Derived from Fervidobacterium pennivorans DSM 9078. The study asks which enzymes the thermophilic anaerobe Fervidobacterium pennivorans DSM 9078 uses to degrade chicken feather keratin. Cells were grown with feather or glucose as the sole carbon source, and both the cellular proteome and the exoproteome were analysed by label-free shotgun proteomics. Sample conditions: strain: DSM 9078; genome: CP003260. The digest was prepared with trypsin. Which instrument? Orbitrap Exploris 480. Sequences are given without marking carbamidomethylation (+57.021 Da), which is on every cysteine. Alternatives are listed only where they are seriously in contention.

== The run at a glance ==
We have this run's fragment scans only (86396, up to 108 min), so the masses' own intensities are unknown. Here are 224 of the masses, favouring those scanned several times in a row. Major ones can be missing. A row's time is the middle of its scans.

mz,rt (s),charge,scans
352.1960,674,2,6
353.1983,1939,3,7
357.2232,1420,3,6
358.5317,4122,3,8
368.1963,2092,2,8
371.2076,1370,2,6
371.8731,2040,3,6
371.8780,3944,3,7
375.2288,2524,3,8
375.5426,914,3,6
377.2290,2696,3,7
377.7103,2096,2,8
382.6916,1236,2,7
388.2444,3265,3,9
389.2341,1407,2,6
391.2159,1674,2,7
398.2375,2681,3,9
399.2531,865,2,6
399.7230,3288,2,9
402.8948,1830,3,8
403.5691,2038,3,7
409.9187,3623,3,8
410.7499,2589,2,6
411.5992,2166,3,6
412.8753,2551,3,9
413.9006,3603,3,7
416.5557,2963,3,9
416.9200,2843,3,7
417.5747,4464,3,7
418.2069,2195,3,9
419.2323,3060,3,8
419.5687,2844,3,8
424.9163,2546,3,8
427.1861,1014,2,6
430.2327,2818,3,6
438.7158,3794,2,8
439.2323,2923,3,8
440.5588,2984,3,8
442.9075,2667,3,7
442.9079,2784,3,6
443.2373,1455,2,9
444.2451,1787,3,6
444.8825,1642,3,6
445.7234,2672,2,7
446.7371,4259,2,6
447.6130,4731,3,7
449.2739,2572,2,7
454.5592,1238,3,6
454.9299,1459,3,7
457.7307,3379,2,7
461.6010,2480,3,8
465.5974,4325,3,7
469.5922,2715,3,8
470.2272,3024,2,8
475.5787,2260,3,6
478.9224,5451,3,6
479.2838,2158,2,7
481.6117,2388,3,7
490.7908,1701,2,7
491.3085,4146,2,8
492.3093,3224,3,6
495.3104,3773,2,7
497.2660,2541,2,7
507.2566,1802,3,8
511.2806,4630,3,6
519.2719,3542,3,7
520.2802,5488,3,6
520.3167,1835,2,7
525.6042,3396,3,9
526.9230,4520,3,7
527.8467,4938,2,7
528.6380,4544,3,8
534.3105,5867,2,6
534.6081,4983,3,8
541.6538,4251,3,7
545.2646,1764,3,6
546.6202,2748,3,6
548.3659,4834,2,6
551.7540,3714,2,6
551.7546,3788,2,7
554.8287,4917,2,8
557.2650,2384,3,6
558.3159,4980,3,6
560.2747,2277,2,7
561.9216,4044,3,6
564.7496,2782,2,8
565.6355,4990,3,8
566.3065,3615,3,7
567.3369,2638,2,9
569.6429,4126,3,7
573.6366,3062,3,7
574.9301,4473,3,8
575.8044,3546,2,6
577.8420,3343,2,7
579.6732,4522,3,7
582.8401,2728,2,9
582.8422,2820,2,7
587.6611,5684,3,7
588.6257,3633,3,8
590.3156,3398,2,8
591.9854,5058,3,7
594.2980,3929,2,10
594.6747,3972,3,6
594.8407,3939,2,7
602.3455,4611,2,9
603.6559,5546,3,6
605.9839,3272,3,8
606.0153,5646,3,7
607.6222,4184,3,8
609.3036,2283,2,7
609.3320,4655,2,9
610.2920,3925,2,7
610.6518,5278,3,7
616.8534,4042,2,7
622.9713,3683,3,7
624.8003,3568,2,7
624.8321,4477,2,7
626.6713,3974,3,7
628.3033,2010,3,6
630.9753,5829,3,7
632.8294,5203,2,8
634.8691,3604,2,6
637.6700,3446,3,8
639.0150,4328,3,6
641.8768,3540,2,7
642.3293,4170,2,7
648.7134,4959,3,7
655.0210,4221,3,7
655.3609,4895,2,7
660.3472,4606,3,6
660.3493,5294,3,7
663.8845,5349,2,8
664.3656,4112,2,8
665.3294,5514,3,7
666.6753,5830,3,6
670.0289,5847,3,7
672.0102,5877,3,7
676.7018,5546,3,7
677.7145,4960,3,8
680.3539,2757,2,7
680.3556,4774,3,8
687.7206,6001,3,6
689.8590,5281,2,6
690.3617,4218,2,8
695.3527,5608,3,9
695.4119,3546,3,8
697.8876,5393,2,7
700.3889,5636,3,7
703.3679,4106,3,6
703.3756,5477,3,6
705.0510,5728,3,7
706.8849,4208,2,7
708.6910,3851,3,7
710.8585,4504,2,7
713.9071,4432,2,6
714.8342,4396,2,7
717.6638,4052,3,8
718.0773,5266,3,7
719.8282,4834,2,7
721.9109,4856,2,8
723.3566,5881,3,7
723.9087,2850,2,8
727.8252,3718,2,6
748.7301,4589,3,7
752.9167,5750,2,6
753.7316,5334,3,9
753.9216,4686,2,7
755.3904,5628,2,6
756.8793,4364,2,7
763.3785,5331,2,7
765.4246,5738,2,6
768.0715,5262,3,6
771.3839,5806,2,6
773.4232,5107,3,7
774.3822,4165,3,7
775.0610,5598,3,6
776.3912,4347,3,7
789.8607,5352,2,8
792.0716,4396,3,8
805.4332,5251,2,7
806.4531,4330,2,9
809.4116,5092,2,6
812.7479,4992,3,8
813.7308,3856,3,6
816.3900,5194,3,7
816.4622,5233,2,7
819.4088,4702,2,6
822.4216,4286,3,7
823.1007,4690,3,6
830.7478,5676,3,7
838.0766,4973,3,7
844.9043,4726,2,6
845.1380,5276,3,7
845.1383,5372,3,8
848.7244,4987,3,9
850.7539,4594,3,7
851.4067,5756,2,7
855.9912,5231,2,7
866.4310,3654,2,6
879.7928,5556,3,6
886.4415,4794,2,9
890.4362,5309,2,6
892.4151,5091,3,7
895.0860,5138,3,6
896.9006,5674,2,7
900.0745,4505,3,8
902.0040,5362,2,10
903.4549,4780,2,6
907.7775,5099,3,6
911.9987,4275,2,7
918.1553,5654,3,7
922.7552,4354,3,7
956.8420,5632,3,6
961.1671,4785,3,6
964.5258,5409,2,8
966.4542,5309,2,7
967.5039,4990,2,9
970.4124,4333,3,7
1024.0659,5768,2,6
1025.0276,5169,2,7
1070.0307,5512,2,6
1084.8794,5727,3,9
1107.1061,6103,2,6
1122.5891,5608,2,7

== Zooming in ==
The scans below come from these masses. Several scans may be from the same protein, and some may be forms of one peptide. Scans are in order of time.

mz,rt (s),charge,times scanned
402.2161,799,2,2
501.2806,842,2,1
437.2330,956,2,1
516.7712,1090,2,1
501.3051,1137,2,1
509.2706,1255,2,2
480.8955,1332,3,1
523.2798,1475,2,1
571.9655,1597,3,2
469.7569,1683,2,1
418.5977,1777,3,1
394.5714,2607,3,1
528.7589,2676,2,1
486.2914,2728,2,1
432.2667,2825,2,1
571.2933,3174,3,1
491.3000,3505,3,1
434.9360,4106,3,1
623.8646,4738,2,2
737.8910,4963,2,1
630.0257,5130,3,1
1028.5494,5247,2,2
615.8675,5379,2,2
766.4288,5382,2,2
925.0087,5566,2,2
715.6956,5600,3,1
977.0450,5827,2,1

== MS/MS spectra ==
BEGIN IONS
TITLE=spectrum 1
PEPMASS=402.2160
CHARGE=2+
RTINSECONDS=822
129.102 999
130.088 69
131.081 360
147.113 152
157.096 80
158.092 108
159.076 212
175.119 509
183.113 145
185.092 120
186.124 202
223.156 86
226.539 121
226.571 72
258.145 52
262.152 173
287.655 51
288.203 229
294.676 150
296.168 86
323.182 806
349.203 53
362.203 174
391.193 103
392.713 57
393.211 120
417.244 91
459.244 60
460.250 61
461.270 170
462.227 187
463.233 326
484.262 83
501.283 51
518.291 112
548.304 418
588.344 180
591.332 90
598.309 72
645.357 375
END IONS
Call: GTPSVSQK - near certain, 99%
What each peak is:
mz,ion
129.102,y1-H2O+
130.088,y1-NH3+
131.081,a2+
147.113,y1+
159.076,b2+
258.145,y2-NH3+
323.182,y6++
362.203,y3+
393.211,precursor-H2O++
461.270,y4+
548.304,y5+
645.357,y6+

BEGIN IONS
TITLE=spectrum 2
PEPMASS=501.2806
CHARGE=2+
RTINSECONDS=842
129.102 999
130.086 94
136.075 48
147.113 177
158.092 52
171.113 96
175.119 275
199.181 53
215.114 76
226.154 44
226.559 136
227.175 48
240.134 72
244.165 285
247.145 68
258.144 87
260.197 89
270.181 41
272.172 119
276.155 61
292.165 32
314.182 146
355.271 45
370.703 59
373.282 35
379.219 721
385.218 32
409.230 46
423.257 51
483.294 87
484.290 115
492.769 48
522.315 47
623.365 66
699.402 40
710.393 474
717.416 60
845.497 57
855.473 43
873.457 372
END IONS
Call: KYSTIHPR - near certain, 99%
What each peak is:
mz,ion
136.075,Imm-Y
158.092,y1-NH3+
175.119,y1+
272.172,y2+
292.165,b2+
409.230,y3+
492.769,precursor-NH3++
522.315,y4+
623.365,y5+
710.393,y6+
873.457,y7+

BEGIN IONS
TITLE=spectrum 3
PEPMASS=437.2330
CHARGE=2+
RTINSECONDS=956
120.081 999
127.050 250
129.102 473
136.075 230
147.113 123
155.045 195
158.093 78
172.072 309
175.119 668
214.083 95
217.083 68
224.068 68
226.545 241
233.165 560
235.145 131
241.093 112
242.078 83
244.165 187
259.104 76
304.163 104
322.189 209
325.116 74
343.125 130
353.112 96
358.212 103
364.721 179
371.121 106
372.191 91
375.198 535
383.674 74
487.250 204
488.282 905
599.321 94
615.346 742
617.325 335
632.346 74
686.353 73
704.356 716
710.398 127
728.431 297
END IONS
Call: no reliable match
A peptide near this m/z would explain some peaks: GNSELAER (2+), giving b2+ 172.072, y1+ 175.119, b3+ 259.104, y2+ 304.163, y3+ 375.198, y4+ 488.282, y5+ 617.325, y6+ 704.356

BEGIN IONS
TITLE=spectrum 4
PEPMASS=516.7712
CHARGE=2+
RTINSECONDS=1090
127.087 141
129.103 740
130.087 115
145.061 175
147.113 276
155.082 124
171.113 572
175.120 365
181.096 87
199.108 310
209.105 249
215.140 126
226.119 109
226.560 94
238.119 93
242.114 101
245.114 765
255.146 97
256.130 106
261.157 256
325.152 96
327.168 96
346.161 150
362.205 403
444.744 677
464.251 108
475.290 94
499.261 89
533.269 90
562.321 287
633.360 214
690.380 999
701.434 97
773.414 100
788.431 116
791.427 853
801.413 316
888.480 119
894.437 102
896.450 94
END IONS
Call: no confident match

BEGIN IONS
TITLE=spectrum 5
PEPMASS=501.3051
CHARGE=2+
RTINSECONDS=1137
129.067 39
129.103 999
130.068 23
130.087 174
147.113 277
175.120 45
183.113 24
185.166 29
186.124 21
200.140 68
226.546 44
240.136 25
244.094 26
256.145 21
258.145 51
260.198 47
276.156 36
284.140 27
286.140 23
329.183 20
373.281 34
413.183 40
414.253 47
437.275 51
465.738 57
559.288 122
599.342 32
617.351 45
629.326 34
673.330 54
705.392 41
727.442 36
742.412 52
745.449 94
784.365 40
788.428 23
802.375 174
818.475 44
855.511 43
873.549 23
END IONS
Call: none found

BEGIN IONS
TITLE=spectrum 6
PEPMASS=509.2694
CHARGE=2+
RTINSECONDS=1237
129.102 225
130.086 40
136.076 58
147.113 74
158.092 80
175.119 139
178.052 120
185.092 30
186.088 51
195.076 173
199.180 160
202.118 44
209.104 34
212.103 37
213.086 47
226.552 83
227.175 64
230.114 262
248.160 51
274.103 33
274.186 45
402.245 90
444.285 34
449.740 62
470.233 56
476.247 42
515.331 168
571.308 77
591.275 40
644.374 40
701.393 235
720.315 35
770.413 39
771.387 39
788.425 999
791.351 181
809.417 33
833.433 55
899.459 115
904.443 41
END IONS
Call: TQSGEIQVR - near certain, 99%
What each peak is:
mz,ion
158.092,y1-NH3+
175.119,y1+
202.118,a2+
212.103,b2-H2O+
213.086,b2-NH3+
230.114,b2+
274.103,internal SGE
274.186,y2+
402.245,y3+
449.740,y8-H2O++
515.331,y4+
644.374,y5+
701.393,y6+
770.413,y7-H2O+
788.425,y7+
899.459,y8-NH3+
Likely also present: LLAEDTGGNK (2+), giving y1+ 147.113, b2+ 227.175, y5+ 476.247, y6+ 591.275, y7+ 720.315, y8+ 791.351, y9+ 904.443

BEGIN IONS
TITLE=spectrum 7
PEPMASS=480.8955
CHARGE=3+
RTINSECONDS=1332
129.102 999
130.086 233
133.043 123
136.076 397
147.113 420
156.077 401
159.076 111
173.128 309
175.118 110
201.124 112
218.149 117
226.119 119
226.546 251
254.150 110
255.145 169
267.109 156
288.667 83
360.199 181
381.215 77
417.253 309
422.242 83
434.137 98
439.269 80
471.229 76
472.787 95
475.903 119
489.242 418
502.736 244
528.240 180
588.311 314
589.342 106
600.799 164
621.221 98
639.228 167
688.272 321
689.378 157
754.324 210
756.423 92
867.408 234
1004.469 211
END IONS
Call: EHNEELTVENAR - near certain, 99%
What each peak is:
mz,ion
175.118,y1+
267.109,b2+
360.199,y3+
471.229,y4-H2O+
489.242,y4+
588.311,y5+
621.221,b5-H2O+

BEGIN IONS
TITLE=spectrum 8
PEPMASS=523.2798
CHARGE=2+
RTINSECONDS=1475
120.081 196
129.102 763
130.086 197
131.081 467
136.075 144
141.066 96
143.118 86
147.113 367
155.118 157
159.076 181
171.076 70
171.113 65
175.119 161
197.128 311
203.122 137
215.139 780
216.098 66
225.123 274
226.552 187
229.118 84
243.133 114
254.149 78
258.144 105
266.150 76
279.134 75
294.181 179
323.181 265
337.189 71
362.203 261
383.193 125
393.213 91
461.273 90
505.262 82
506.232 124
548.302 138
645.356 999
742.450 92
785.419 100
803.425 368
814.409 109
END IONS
Compared with scan 1, this peptide measures about 242.13 Da heavier. The peaks in common include that scan's y1+, y3+, y4+, y5+, y6+ and y6++.
Call: ELGTPSVSQK - near certain, 99%
What each peak is:
mz,ion
129.102,y1-H2O+
130.086,y1-NH3+
131.081,internal GT-CO
141.066,internal GT-H2O
143.118,internal LG-CO
147.113,y1+
159.076,internal GT
171.113,internal LG
215.139,a2+
216.098,internal SQ
225.123,b2-H2O+
243.133,b2+
258.144,y2-NH3+
323.181,y6++
362.203,y3+
383.193,b4-H2O+
393.213,y8-H2O++
461.273,y4+
548.302,y5+
645.356,y6+
785.419,y8-H2O+
803.425,y8+

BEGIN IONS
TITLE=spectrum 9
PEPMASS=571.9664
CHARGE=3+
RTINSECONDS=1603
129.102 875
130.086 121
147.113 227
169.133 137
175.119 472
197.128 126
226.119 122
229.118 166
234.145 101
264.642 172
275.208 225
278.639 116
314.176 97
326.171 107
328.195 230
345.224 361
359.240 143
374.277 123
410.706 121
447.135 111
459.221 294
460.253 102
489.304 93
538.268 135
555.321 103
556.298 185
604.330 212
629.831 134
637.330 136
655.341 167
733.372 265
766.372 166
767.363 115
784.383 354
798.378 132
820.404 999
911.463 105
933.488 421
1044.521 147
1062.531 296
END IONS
Call: no reliable match

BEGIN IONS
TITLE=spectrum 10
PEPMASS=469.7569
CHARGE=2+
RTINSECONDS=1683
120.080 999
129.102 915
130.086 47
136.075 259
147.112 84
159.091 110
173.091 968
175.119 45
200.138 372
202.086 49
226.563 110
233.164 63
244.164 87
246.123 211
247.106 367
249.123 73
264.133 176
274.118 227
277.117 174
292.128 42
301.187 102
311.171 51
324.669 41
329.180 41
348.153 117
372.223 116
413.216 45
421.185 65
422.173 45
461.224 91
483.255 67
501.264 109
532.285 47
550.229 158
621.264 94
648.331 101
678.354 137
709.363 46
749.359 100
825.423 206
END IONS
Call: LFDRYPK - near certain, 99%
What each peak is:
mz,ion
120.080,Imm-F
129.102,y1-H2O+
130.086,y1-NH3+
136.075,Imm-Y
147.112,y1+
233.164,a2+
244.164,y2+
413.216,y6++
532.285,b4+
678.354,y5+
825.423,y6+

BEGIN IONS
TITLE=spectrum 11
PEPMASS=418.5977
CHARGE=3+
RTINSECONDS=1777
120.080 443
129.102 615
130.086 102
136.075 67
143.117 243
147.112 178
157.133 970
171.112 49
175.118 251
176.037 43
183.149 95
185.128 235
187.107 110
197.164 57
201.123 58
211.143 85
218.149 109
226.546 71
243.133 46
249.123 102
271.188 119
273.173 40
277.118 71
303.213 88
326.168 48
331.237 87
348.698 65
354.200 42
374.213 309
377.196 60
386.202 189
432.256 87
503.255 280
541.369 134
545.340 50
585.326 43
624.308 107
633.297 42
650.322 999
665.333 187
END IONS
Call: KIEVKDPIIAK - very likely, 90%
What each peak is:
mz,ion
129.102,y1-H2O+
130.086,y1-NH3+
147.112,y1+
201.123,y2-NH3+
218.149,y2+
271.188,y5++
348.698,b6-NH3++
354.200,b3-NH3+
541.369,y5+
545.340,b10-H2O++

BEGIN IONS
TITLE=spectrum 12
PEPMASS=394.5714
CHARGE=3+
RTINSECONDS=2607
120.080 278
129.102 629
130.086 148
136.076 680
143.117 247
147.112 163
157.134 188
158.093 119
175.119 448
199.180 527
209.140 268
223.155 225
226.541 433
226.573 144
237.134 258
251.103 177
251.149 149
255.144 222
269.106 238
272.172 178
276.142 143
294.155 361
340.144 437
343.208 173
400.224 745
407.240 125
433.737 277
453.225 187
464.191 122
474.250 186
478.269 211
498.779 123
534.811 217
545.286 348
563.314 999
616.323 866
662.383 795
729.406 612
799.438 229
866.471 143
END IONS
Call: LLGVHVSTISR - near certain, 99%
What each peak is:
mz,ion
158.093,y1-NH3+
175.119,y1+
199.180,a2+
294.155,internal GVH
400.224,y7++
407.240,internal LGVH
478.269,y9++
534.811,y10++
563.314,y5+
662.383,y6+
799.438,y7+
Likely also present: IAMHIAAMAPR (3+), giving y2+ 272.172, y3+ 343.208, b4+ 453.225, y4+ 474.250, y5+ 545.286, y6+ 616.323, y7+ 729.406, y8+ 866.471

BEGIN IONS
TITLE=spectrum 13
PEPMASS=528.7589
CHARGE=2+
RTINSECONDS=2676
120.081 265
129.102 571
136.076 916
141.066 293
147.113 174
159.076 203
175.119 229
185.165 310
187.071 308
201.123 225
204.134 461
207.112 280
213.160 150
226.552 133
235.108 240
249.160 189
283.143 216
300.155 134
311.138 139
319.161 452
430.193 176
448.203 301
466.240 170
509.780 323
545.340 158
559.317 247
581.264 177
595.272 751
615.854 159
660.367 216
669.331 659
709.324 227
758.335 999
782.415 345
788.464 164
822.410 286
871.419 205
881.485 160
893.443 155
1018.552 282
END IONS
Call: YALQDSGFR - near certain, 99%
What each peak is:
mz,ion
120.081,Imm-F
136.076,Imm-Y
175.119,y1+
207.112,a2+
235.108,b2+
466.240,y4+
581.264,y5+
709.324,y6+
822.410,y7+
893.443,y8+
Likely also present: ADIYFEDGK (2+), giving y1+ 147.113, b2+ 187.071, y2+ 204.134, b3+ 300.155, y3+ 319.161, y4+ 448.203, y5+ 595.272, y6+ 758.335, y7+ 871.419

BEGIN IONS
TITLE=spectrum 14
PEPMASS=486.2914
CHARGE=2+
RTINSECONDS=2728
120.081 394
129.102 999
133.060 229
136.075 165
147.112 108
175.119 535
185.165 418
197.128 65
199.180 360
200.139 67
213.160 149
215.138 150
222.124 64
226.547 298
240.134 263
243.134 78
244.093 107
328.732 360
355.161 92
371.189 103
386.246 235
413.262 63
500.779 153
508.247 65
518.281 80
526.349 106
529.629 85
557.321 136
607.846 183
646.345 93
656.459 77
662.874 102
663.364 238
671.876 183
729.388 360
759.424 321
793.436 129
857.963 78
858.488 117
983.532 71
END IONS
Call: IVLQEIEK - near certain, 99%
What each peak is:
mz,ion
129.102,y1-H2O+
147.112,y1+
185.165,a2+
213.160,b2+
518.281,y4+
646.345,y5+
759.424,y6+
858.488,y7+

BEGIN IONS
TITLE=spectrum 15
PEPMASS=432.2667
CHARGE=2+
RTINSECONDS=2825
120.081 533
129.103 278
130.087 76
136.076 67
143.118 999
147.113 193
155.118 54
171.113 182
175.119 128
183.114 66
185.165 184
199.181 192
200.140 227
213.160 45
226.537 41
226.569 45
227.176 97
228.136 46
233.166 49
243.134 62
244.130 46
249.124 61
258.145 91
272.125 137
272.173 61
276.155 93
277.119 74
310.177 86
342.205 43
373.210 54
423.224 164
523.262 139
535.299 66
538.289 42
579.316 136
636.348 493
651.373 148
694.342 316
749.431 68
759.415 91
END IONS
Call: VIIEVYK - likely, 80%
What each peak is:
mz,ion
129.103,y1-H2O+
130.087,y1-NH3+
136.076,Imm-Y
147.113,y1+
185.165,a2+
213.160,b2+
310.177,y2+
538.289,y4+
651.373,y5+

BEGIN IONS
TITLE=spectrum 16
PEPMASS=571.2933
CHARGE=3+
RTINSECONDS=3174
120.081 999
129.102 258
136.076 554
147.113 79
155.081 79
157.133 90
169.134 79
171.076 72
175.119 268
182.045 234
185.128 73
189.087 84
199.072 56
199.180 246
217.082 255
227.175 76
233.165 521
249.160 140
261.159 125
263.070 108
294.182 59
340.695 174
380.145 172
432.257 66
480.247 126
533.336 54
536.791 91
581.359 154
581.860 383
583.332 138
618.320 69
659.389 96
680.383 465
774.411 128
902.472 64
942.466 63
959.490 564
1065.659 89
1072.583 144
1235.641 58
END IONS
Call: FLSEYIGQDNIKER - near certain, 99%
What each peak is:
mz,ion
120.081,Imm-F
136.076,Imm-Y
175.119,y1+
189.087,internal SE-CO
199.072,internal SE-H2O
217.082,internal SE
233.165,a2+
261.159,b2+
380.145,internal SEY
432.257,y3+
480.247,y8++
536.791,y9++
618.320,y10++
659.389,y5+
774.411,y6+
902.472,y7+
942.466,y8-NH3+
959.490,y8+
1072.583,y9+
1235.641,y10+

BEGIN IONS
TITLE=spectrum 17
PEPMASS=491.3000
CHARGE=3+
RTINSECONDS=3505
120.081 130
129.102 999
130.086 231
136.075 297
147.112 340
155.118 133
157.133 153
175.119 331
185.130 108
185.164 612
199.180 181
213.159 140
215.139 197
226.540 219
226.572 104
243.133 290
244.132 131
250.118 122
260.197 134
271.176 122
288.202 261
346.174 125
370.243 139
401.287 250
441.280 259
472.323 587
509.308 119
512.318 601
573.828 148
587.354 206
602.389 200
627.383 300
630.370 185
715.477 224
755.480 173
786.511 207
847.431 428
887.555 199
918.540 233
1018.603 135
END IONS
Call: VIIEVYKGGPVGLK - near certain, 99%
What each peak is:
mz,ion
129.102,y1-H2O+
130.086,y1-NH3+
136.075,Imm-Y
147.112,y1+
185.164,a2+
213.159,b2+
260.197,y2+
509.308,y10++
573.828,y11++
627.383,y7+
630.370,y12++
755.480,y8+
918.540,y9+
Likely also present: KLLTMTALDKVIK (3+), giving b5+ 587.354, y5+ 602.389, y7+ 786.511, y8+ 887.555

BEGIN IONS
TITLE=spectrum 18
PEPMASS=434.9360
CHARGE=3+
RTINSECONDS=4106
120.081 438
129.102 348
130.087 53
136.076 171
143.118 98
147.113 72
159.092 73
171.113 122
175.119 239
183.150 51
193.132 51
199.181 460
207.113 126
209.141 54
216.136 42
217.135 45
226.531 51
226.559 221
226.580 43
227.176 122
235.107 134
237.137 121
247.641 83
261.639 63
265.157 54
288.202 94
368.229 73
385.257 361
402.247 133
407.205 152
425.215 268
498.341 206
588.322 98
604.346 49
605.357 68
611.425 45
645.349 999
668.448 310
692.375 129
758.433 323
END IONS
Call: HVSTPLGILPLR - near certain, 99%
What each peak is:
mz,ion
175.119,y1+
193.132,y3++
209.141,a2+
237.137,b2+
261.639,b5++
288.202,y2+
368.229,y3-NH3+
385.257,y3+
407.205,b4-H2O+
425.215,b4+
498.341,y4+
611.425,y5+
668.448,y6+
692.375,b7+

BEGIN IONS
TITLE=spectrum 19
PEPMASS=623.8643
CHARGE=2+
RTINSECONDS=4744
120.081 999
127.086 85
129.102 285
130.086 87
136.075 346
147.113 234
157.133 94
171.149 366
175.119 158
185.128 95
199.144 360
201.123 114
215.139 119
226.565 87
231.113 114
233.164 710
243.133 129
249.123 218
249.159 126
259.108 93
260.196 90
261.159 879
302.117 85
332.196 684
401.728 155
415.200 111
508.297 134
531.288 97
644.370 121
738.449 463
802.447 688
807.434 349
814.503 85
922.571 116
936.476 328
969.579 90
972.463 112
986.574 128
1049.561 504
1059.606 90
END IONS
Call: FLALPGM(ox)ILQK - very likely, 90%
What each peak is:
mz,ion
120.081,Imm-F
129.102,y1-H2O+
130.086,y1-NH3+
147.113,y1+
157.133,internal LA-CO
185.128,internal LA
233.164,a2+
261.159,b2+
302.117,internal PGM(ox)
332.196,b3+
401.728,y7++
415.200,internal LPGM(ox)
738.449,y7-CH4SO+
802.447,y7+
922.571,y9-CH4SO+
986.574,y9+

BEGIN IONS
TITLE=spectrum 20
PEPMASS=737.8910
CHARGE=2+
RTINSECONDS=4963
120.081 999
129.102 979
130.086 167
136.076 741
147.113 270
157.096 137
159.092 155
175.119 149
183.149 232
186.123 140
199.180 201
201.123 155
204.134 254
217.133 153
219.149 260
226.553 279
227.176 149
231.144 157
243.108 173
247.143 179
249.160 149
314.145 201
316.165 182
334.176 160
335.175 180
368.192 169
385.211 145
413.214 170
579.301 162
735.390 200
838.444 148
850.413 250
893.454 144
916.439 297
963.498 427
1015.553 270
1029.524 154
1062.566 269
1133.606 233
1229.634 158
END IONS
Call: VGGQAVIDGVLMMGK - near certain, 99%
What each peak is:
mz,ion
129.102,a2+
130.086,y1-NH3+
147.113,y1+
157.096,b2+
186.123,a3+
204.134,y2+
243.108,internal GGQ
314.145,internal GGQA
335.175,y3+
413.214,b5+
579.301,y5+
735.390,y7+
850.413,y8+
963.498,y9+
1062.566,y10+
1133.606,y11+

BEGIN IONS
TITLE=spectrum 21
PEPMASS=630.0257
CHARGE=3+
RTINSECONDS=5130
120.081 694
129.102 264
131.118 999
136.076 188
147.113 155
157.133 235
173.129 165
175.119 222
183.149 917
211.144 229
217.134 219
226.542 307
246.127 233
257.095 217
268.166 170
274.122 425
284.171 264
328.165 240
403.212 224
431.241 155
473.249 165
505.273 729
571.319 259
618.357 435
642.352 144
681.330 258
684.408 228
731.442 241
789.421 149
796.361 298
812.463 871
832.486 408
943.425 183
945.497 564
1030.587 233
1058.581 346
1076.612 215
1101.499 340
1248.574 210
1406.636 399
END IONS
Call: SIRVDLQPFTLIGATTR - near certain, 99%
What each peak is:
mz,ion
120.081,Imm-F
173.129,a2+
175.119,y1+
505.273,y5+
571.319,b5+
618.357,y6+
684.408,b6+
731.442,y7+
812.463,b7+
832.486,y8+
1076.612,y10+
Likely also present: LCPIGTFGTFDSYFHK (3+), giving y1+ 147.113, b2+ 274.122, y2+ 284.171, y3+ 431.241, y6+ 796.361, y7+ 943.425, y9+ 1101.499, y10+ 1248.574, y12+ 1406.636

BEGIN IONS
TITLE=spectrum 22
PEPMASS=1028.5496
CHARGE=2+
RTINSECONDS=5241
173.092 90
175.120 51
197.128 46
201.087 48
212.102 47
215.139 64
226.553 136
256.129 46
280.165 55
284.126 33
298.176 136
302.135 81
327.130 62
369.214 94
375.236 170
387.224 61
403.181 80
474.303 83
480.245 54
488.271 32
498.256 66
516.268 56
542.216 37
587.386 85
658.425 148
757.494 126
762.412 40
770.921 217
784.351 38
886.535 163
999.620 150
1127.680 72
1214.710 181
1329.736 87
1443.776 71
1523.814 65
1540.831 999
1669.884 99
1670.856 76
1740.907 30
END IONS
Call: LTTAEPNDSQLEVALVSLR - near certain, 99%
What each peak is:
mz,ion
173.092,internal TA
175.120,y1+
197.128,b2-H2O+
201.087,internal AE
212.102,internal PN
215.139,b2+
284.126,internal TAE-H2O
298.176,b3-H2O+
302.135,internal TAE
327.130,internal PND
369.214,b4-H2O+
375.236,y3+
387.224,b4+
403.181,internal TTAE
474.303,y4+
488.271,a5+
498.256,b5-H2O+
516.268,b5+
542.216,internal PNDSQ
587.386,y5+
658.425,y6+
757.494,y7+
762.412,y14-NH3++
770.921,y14++
886.535,y8+
999.620,y9+
1127.680,y10+
1214.710,y11+
1329.736,y12+
1443.776,y13+
1523.814,y14-NH3+
1540.831,y14+
1669.884,y15+
1740.907,y16+

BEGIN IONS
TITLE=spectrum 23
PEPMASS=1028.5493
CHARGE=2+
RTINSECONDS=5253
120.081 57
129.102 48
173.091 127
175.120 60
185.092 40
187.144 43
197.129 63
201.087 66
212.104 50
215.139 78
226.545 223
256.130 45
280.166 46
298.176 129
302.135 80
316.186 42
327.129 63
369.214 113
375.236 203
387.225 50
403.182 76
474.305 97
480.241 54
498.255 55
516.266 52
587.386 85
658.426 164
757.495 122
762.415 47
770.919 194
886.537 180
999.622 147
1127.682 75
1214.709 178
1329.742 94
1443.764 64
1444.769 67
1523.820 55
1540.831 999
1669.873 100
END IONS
The same precursor as scan 22 and at about the same time. Recurring here: scan 22's y9+, y10+, y11+, y12+, y13+, y14+, y14++ and y15+.
Call: LTTAEPNDSQLEVALVSLR - near certain, 99%
What each peak is:
mz,ion
173.091,internal TA
175.120,y1+
187.144,a2+
197.129,b2-H2O+
201.087,internal AE
212.104,internal PN
215.139,b2+
298.176,b3-H2O+
302.135,internal TAE
316.186,b3+
327.129,internal PND
369.214,b4-H2O+
375.236,y3+
387.225,b4+
403.182,internal TTAE
474.305,y4+
498.255,b5-H2O+
516.266,b5+
587.386,y5+
658.426,y6+
757.495,y7+
762.415,y14-NH3++
770.919,y14++
886.537,y8+
999.622,y9+
1127.682,y10+
1214.709,y11+
1329.742,y12+
1443.764,y13+
1444.769,y13+ M+1
1523.820,y14-NH3+
1540.831,y14+
1669.873,y15+

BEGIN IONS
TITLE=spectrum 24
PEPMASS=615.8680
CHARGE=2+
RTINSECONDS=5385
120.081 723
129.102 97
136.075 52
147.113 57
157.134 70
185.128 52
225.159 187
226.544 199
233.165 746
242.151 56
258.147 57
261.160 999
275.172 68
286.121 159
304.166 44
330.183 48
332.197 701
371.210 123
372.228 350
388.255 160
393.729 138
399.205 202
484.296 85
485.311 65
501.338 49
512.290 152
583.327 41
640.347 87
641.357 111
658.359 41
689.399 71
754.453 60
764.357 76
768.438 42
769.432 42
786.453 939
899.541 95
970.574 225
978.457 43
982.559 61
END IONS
Relative to scan 19, this peptide measures about 15.99 Da lighter. The peaks in common include that scan's b2+, b3+ and y1+. Shifted by that mass, divided by the ion's charge: that scan's y7+ to 786.453, y7++ to 393.729, y9+ to 970.574.
Call: FLALPGMILQK - near certain, 99%
What each peak is:
mz,ion
120.081,Imm-F
129.102,y1-H2O+
147.113,y1+
157.134,internal LA-CO
185.128,internal LA
233.165,a2+
242.151,internal LQ
258.147,y2-NH3+
261.160,b2+
275.172,y2+
286.121,internal PGM
332.197,b3+
388.255,y3+
393.729,y7++
399.205,internal LPGM
501.338,y4+
512.290,internal PGMIL
640.347,internal PGMILQ
689.399,y6+
769.432,y7-NH3+
786.453,y7+
899.541,y8+
970.574,y9+
Likely also present: LRELEILDVDEMLTR (3+), giving b5+ 641.357, y6+ 764.357, y8+ 978.457, b8+ 982.559

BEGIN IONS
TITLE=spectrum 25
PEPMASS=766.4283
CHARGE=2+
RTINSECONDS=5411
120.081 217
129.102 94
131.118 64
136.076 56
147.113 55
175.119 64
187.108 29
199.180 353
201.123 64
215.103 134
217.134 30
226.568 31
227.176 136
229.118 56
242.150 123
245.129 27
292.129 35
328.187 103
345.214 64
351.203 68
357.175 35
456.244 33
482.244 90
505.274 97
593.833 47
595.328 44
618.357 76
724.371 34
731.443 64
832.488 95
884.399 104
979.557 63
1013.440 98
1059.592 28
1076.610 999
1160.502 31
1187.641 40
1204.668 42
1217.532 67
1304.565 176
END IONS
Against scan 21, the neutral mass is about 356.21 Da lighter. Shared peaks include that scan's y1+, y5+, y6+, y7+, y8+ and y10+. Shifted by that mass: that scan's b5+ to 215.103 (b2+ here), b6+ to 328.187 (b3+ here), b7+ to 456.244 (b4+ here).
Call: VDLQPFTLIGATTR - near certain, 99%
What each peak is:
mz,ion
120.081,Imm-F
175.119,y1+
187.108,a2+
201.123,internal DL-CO
215.103,b2+
217.134,internal PF-CO
229.118,internal DL
242.150,internal LQ
245.129,internal PF
328.187,b3+
357.175,internal DLQ
456.244,b4+
505.274,y5+
593.833,y11-H2O++
618.357,y6+
731.443,y7+
832.488,y8+
979.557,y9+
1059.592,y10-NH3+
1076.610,y10+
1187.641,y11-NH3+
1204.668,y11+
Likely also present: LLSGFECEIMGFK (2+), giving y1+ 147.113, b2+ 227.176, y3+ 351.203, y4+ 482.244, y5+ 595.328, y6+ 724.371, y7+ 884.399, y8+ 1013.440, y10+ 1217.532, y11+ 1304.565

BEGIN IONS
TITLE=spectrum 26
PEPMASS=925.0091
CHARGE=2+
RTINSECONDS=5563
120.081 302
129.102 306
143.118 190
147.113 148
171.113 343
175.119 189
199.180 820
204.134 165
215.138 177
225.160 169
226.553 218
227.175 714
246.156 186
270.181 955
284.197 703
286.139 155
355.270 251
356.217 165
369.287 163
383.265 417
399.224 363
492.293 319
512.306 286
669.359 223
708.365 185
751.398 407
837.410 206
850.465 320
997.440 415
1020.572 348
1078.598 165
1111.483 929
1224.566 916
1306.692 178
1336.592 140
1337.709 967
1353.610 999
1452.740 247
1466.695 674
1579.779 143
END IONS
Call: ILGIDPGYGIVGYGVVEK - very likely, 90%
What each peak is:
mz,ion
129.102,y1-H2O+
147.113,y1+
199.180,a2+
227.175,b2+
284.197,b3+
286.139,internal GID
399.224,internal LGID
512.306,b5+
669.359,y13++
751.398,y7+
850.465,y8+
1020.572,y10+
1337.709,y13+
1452.740,y14+
Likely also present: IGVLLELNCETDFVAR (2+), giving b2+ 171.113, y1+ 175.119, y2+ 246.156, b3+ 270.181, b4+ 383.265, y4+ 492.293, y6+ 708.365, y7+ 837.410, y8+ 997.440, y9+ 1111.483, y10+ 1224.566, y11+ 1353.610, y12+ 1466.695, y13+ 1579.779

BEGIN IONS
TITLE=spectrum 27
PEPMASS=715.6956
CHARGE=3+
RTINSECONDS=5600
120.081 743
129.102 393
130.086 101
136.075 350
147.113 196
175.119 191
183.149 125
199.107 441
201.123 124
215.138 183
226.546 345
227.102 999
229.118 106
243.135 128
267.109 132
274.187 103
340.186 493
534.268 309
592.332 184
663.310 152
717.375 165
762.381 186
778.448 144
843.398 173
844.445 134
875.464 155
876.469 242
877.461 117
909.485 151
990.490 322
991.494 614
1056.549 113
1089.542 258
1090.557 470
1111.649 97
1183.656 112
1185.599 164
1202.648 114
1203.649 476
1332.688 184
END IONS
Call: EHPGIPETVEFMNFASVIK - very likely, 90%
What each peak is:
mz,ion
120.081,Imm-F
129.102,y1-H2O+
130.086,y1-NH3+
147.113,y1+
215.138,y4-NH3++
267.109,b2+
340.186,internal IPE
534.268,b5+
778.448,y7+
843.398,b8-H2O+
909.485,y8+
1056.549,y9+
1185.599,y10+

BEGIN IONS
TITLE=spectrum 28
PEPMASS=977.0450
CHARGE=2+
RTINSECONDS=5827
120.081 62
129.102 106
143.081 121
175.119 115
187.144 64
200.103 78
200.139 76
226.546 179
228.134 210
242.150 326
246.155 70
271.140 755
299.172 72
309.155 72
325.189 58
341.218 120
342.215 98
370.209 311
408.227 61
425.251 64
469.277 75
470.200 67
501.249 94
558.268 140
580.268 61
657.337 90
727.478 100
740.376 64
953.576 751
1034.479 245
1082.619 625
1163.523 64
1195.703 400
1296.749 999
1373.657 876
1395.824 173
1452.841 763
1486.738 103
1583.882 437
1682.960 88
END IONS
Call: AAQVMGVTIEPEAALLIAR - near certain, 99%
What each peak is:
mz,ion
143.081,b2+
175.119,y1+
200.103,internal AQ
200.139,internal QV-CO
228.134,internal QV
246.155,y2+
271.140,b3+
299.172,internal AQV
342.215,y3-NH3+
370.209,b4+
501.249,b5+
558.268,b6+
657.337,b7+
727.478,y7+
740.376,b8-H2O+
953.576,y9+
1082.619,y10+
1195.703,y11+
1296.749,y12+
1395.824,y13+
1452.841,y14+
1583.882,y15+
1682.960,y16+

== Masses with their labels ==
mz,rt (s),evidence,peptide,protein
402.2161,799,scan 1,GTPSVSQK,Metal-dependent enzyme (H9UAV8)
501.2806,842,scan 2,KYSTIHPR,Metal-dependent enzyme (H9UAV8)
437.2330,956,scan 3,not assigned,-
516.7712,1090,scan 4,not assigned,-
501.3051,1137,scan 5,not assigned,-
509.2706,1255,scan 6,TQSGEIQVR,Metal-dependent enzyme (H9UAV8)
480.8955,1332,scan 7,EHNEELTVENAR,Metal-dependent enzyme (H9UAV8)
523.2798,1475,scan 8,ELGTPSVSQK,Metal-dependent enzyme (H9UAV8)
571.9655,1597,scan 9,not assigned,-
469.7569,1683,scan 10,LFDRYPK,Metal-dependent enzyme (H9UAV8)
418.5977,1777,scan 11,KIEVKDPIIAK,"DNA-directed RNA polymerase specialized sigma subunit, sigma24 (H9UDN7)"
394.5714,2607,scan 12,LLGVHVSTISR,"DNA-directed RNA polymerase specialized sigma subunit, sigma24 (H9UDN7)"
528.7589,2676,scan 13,YALQDSGFR,Acetyltransferase/hydrolase with alpha/beta hydrolase fold (H9UE65)
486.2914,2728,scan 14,IVLQEIEK,"DNA-directed RNA polymerase specialized sigma subunit, sigma24 (H9UDN7)"
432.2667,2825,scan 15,VIIEVYK (uncertain),"ruvB, if the peptide is right"
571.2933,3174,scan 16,FLSEYIGQDNIKER,ruvB
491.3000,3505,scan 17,VIIEVYKGGPVGLK,ruvB
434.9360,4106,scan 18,HVSTPLGILPLR,"DNA-directed RNA polymerase specialized sigma subunit, sigma24 (H9UDN7)"
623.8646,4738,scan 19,FLALPGM(ox)ILQK,Metal-dependent enzyme (H9UAV8)
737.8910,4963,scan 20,VGGQAVIDGVLMMGK,Metal-dependent enzyme (H9UAV8)
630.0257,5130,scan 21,SIRVDLQPFTLIGATTR,ruvB
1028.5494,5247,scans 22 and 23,LTTAEPNDSQLEVALVSLR,Metal-dependent enzyme (H9UAV8)
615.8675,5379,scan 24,FLALPGMILQK,Metal-dependent enzyme (H9UAV8)
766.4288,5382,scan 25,VDLQPFTLIGATTR,ruvB
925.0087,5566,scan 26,ILGIDPGYGIVGYGVVEK,ruvC
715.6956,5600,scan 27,EHPGIPETVEFMNFASVIK,Acetyltransferase/hydrolase with alpha/beta hydrolase fold (H9UE65)
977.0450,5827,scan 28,AAQVMGVTIEPEAALLIAR,ruvB

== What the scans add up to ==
- Scans 1, 2, 6, 7, 8, 10, 19, 20, 22, 23 and 24: 9 peptides of Metal-dependent enzyme (Ferpe_0513, H9UAV8). These scans cover residues 3-17, 25-43, 162-181, 232-238 and 241-270 of its 305 residues.
- Scans 11, 12, 14 and 18: 4 peptides of DNA-directed RNA polymerase specialized sigma subunit, sigma24 (Ferpe_1563, H9UDN7). These scans cover residues 154-164, 206-216, 222-233 and 244-251 of its 304 residues.
- Scans 13 and 27: 2 peptides of Acetyltransferase/hydrolase with alpha/beta hydrolase fold (Ferpe_1755, H9UE65). These scans cover residues 166-174 and 239-257 of its 350 residues.
- Scans 16, 17, 21, 25 and 28: 5 peptides of Holliday junction branch migration complex subunit RuvB (ruvB, H9UAJ0). These scans cover residues 39-52, 159-175, 208-226 and 283-296 of its 352 residues. Scan 15 may belong here too.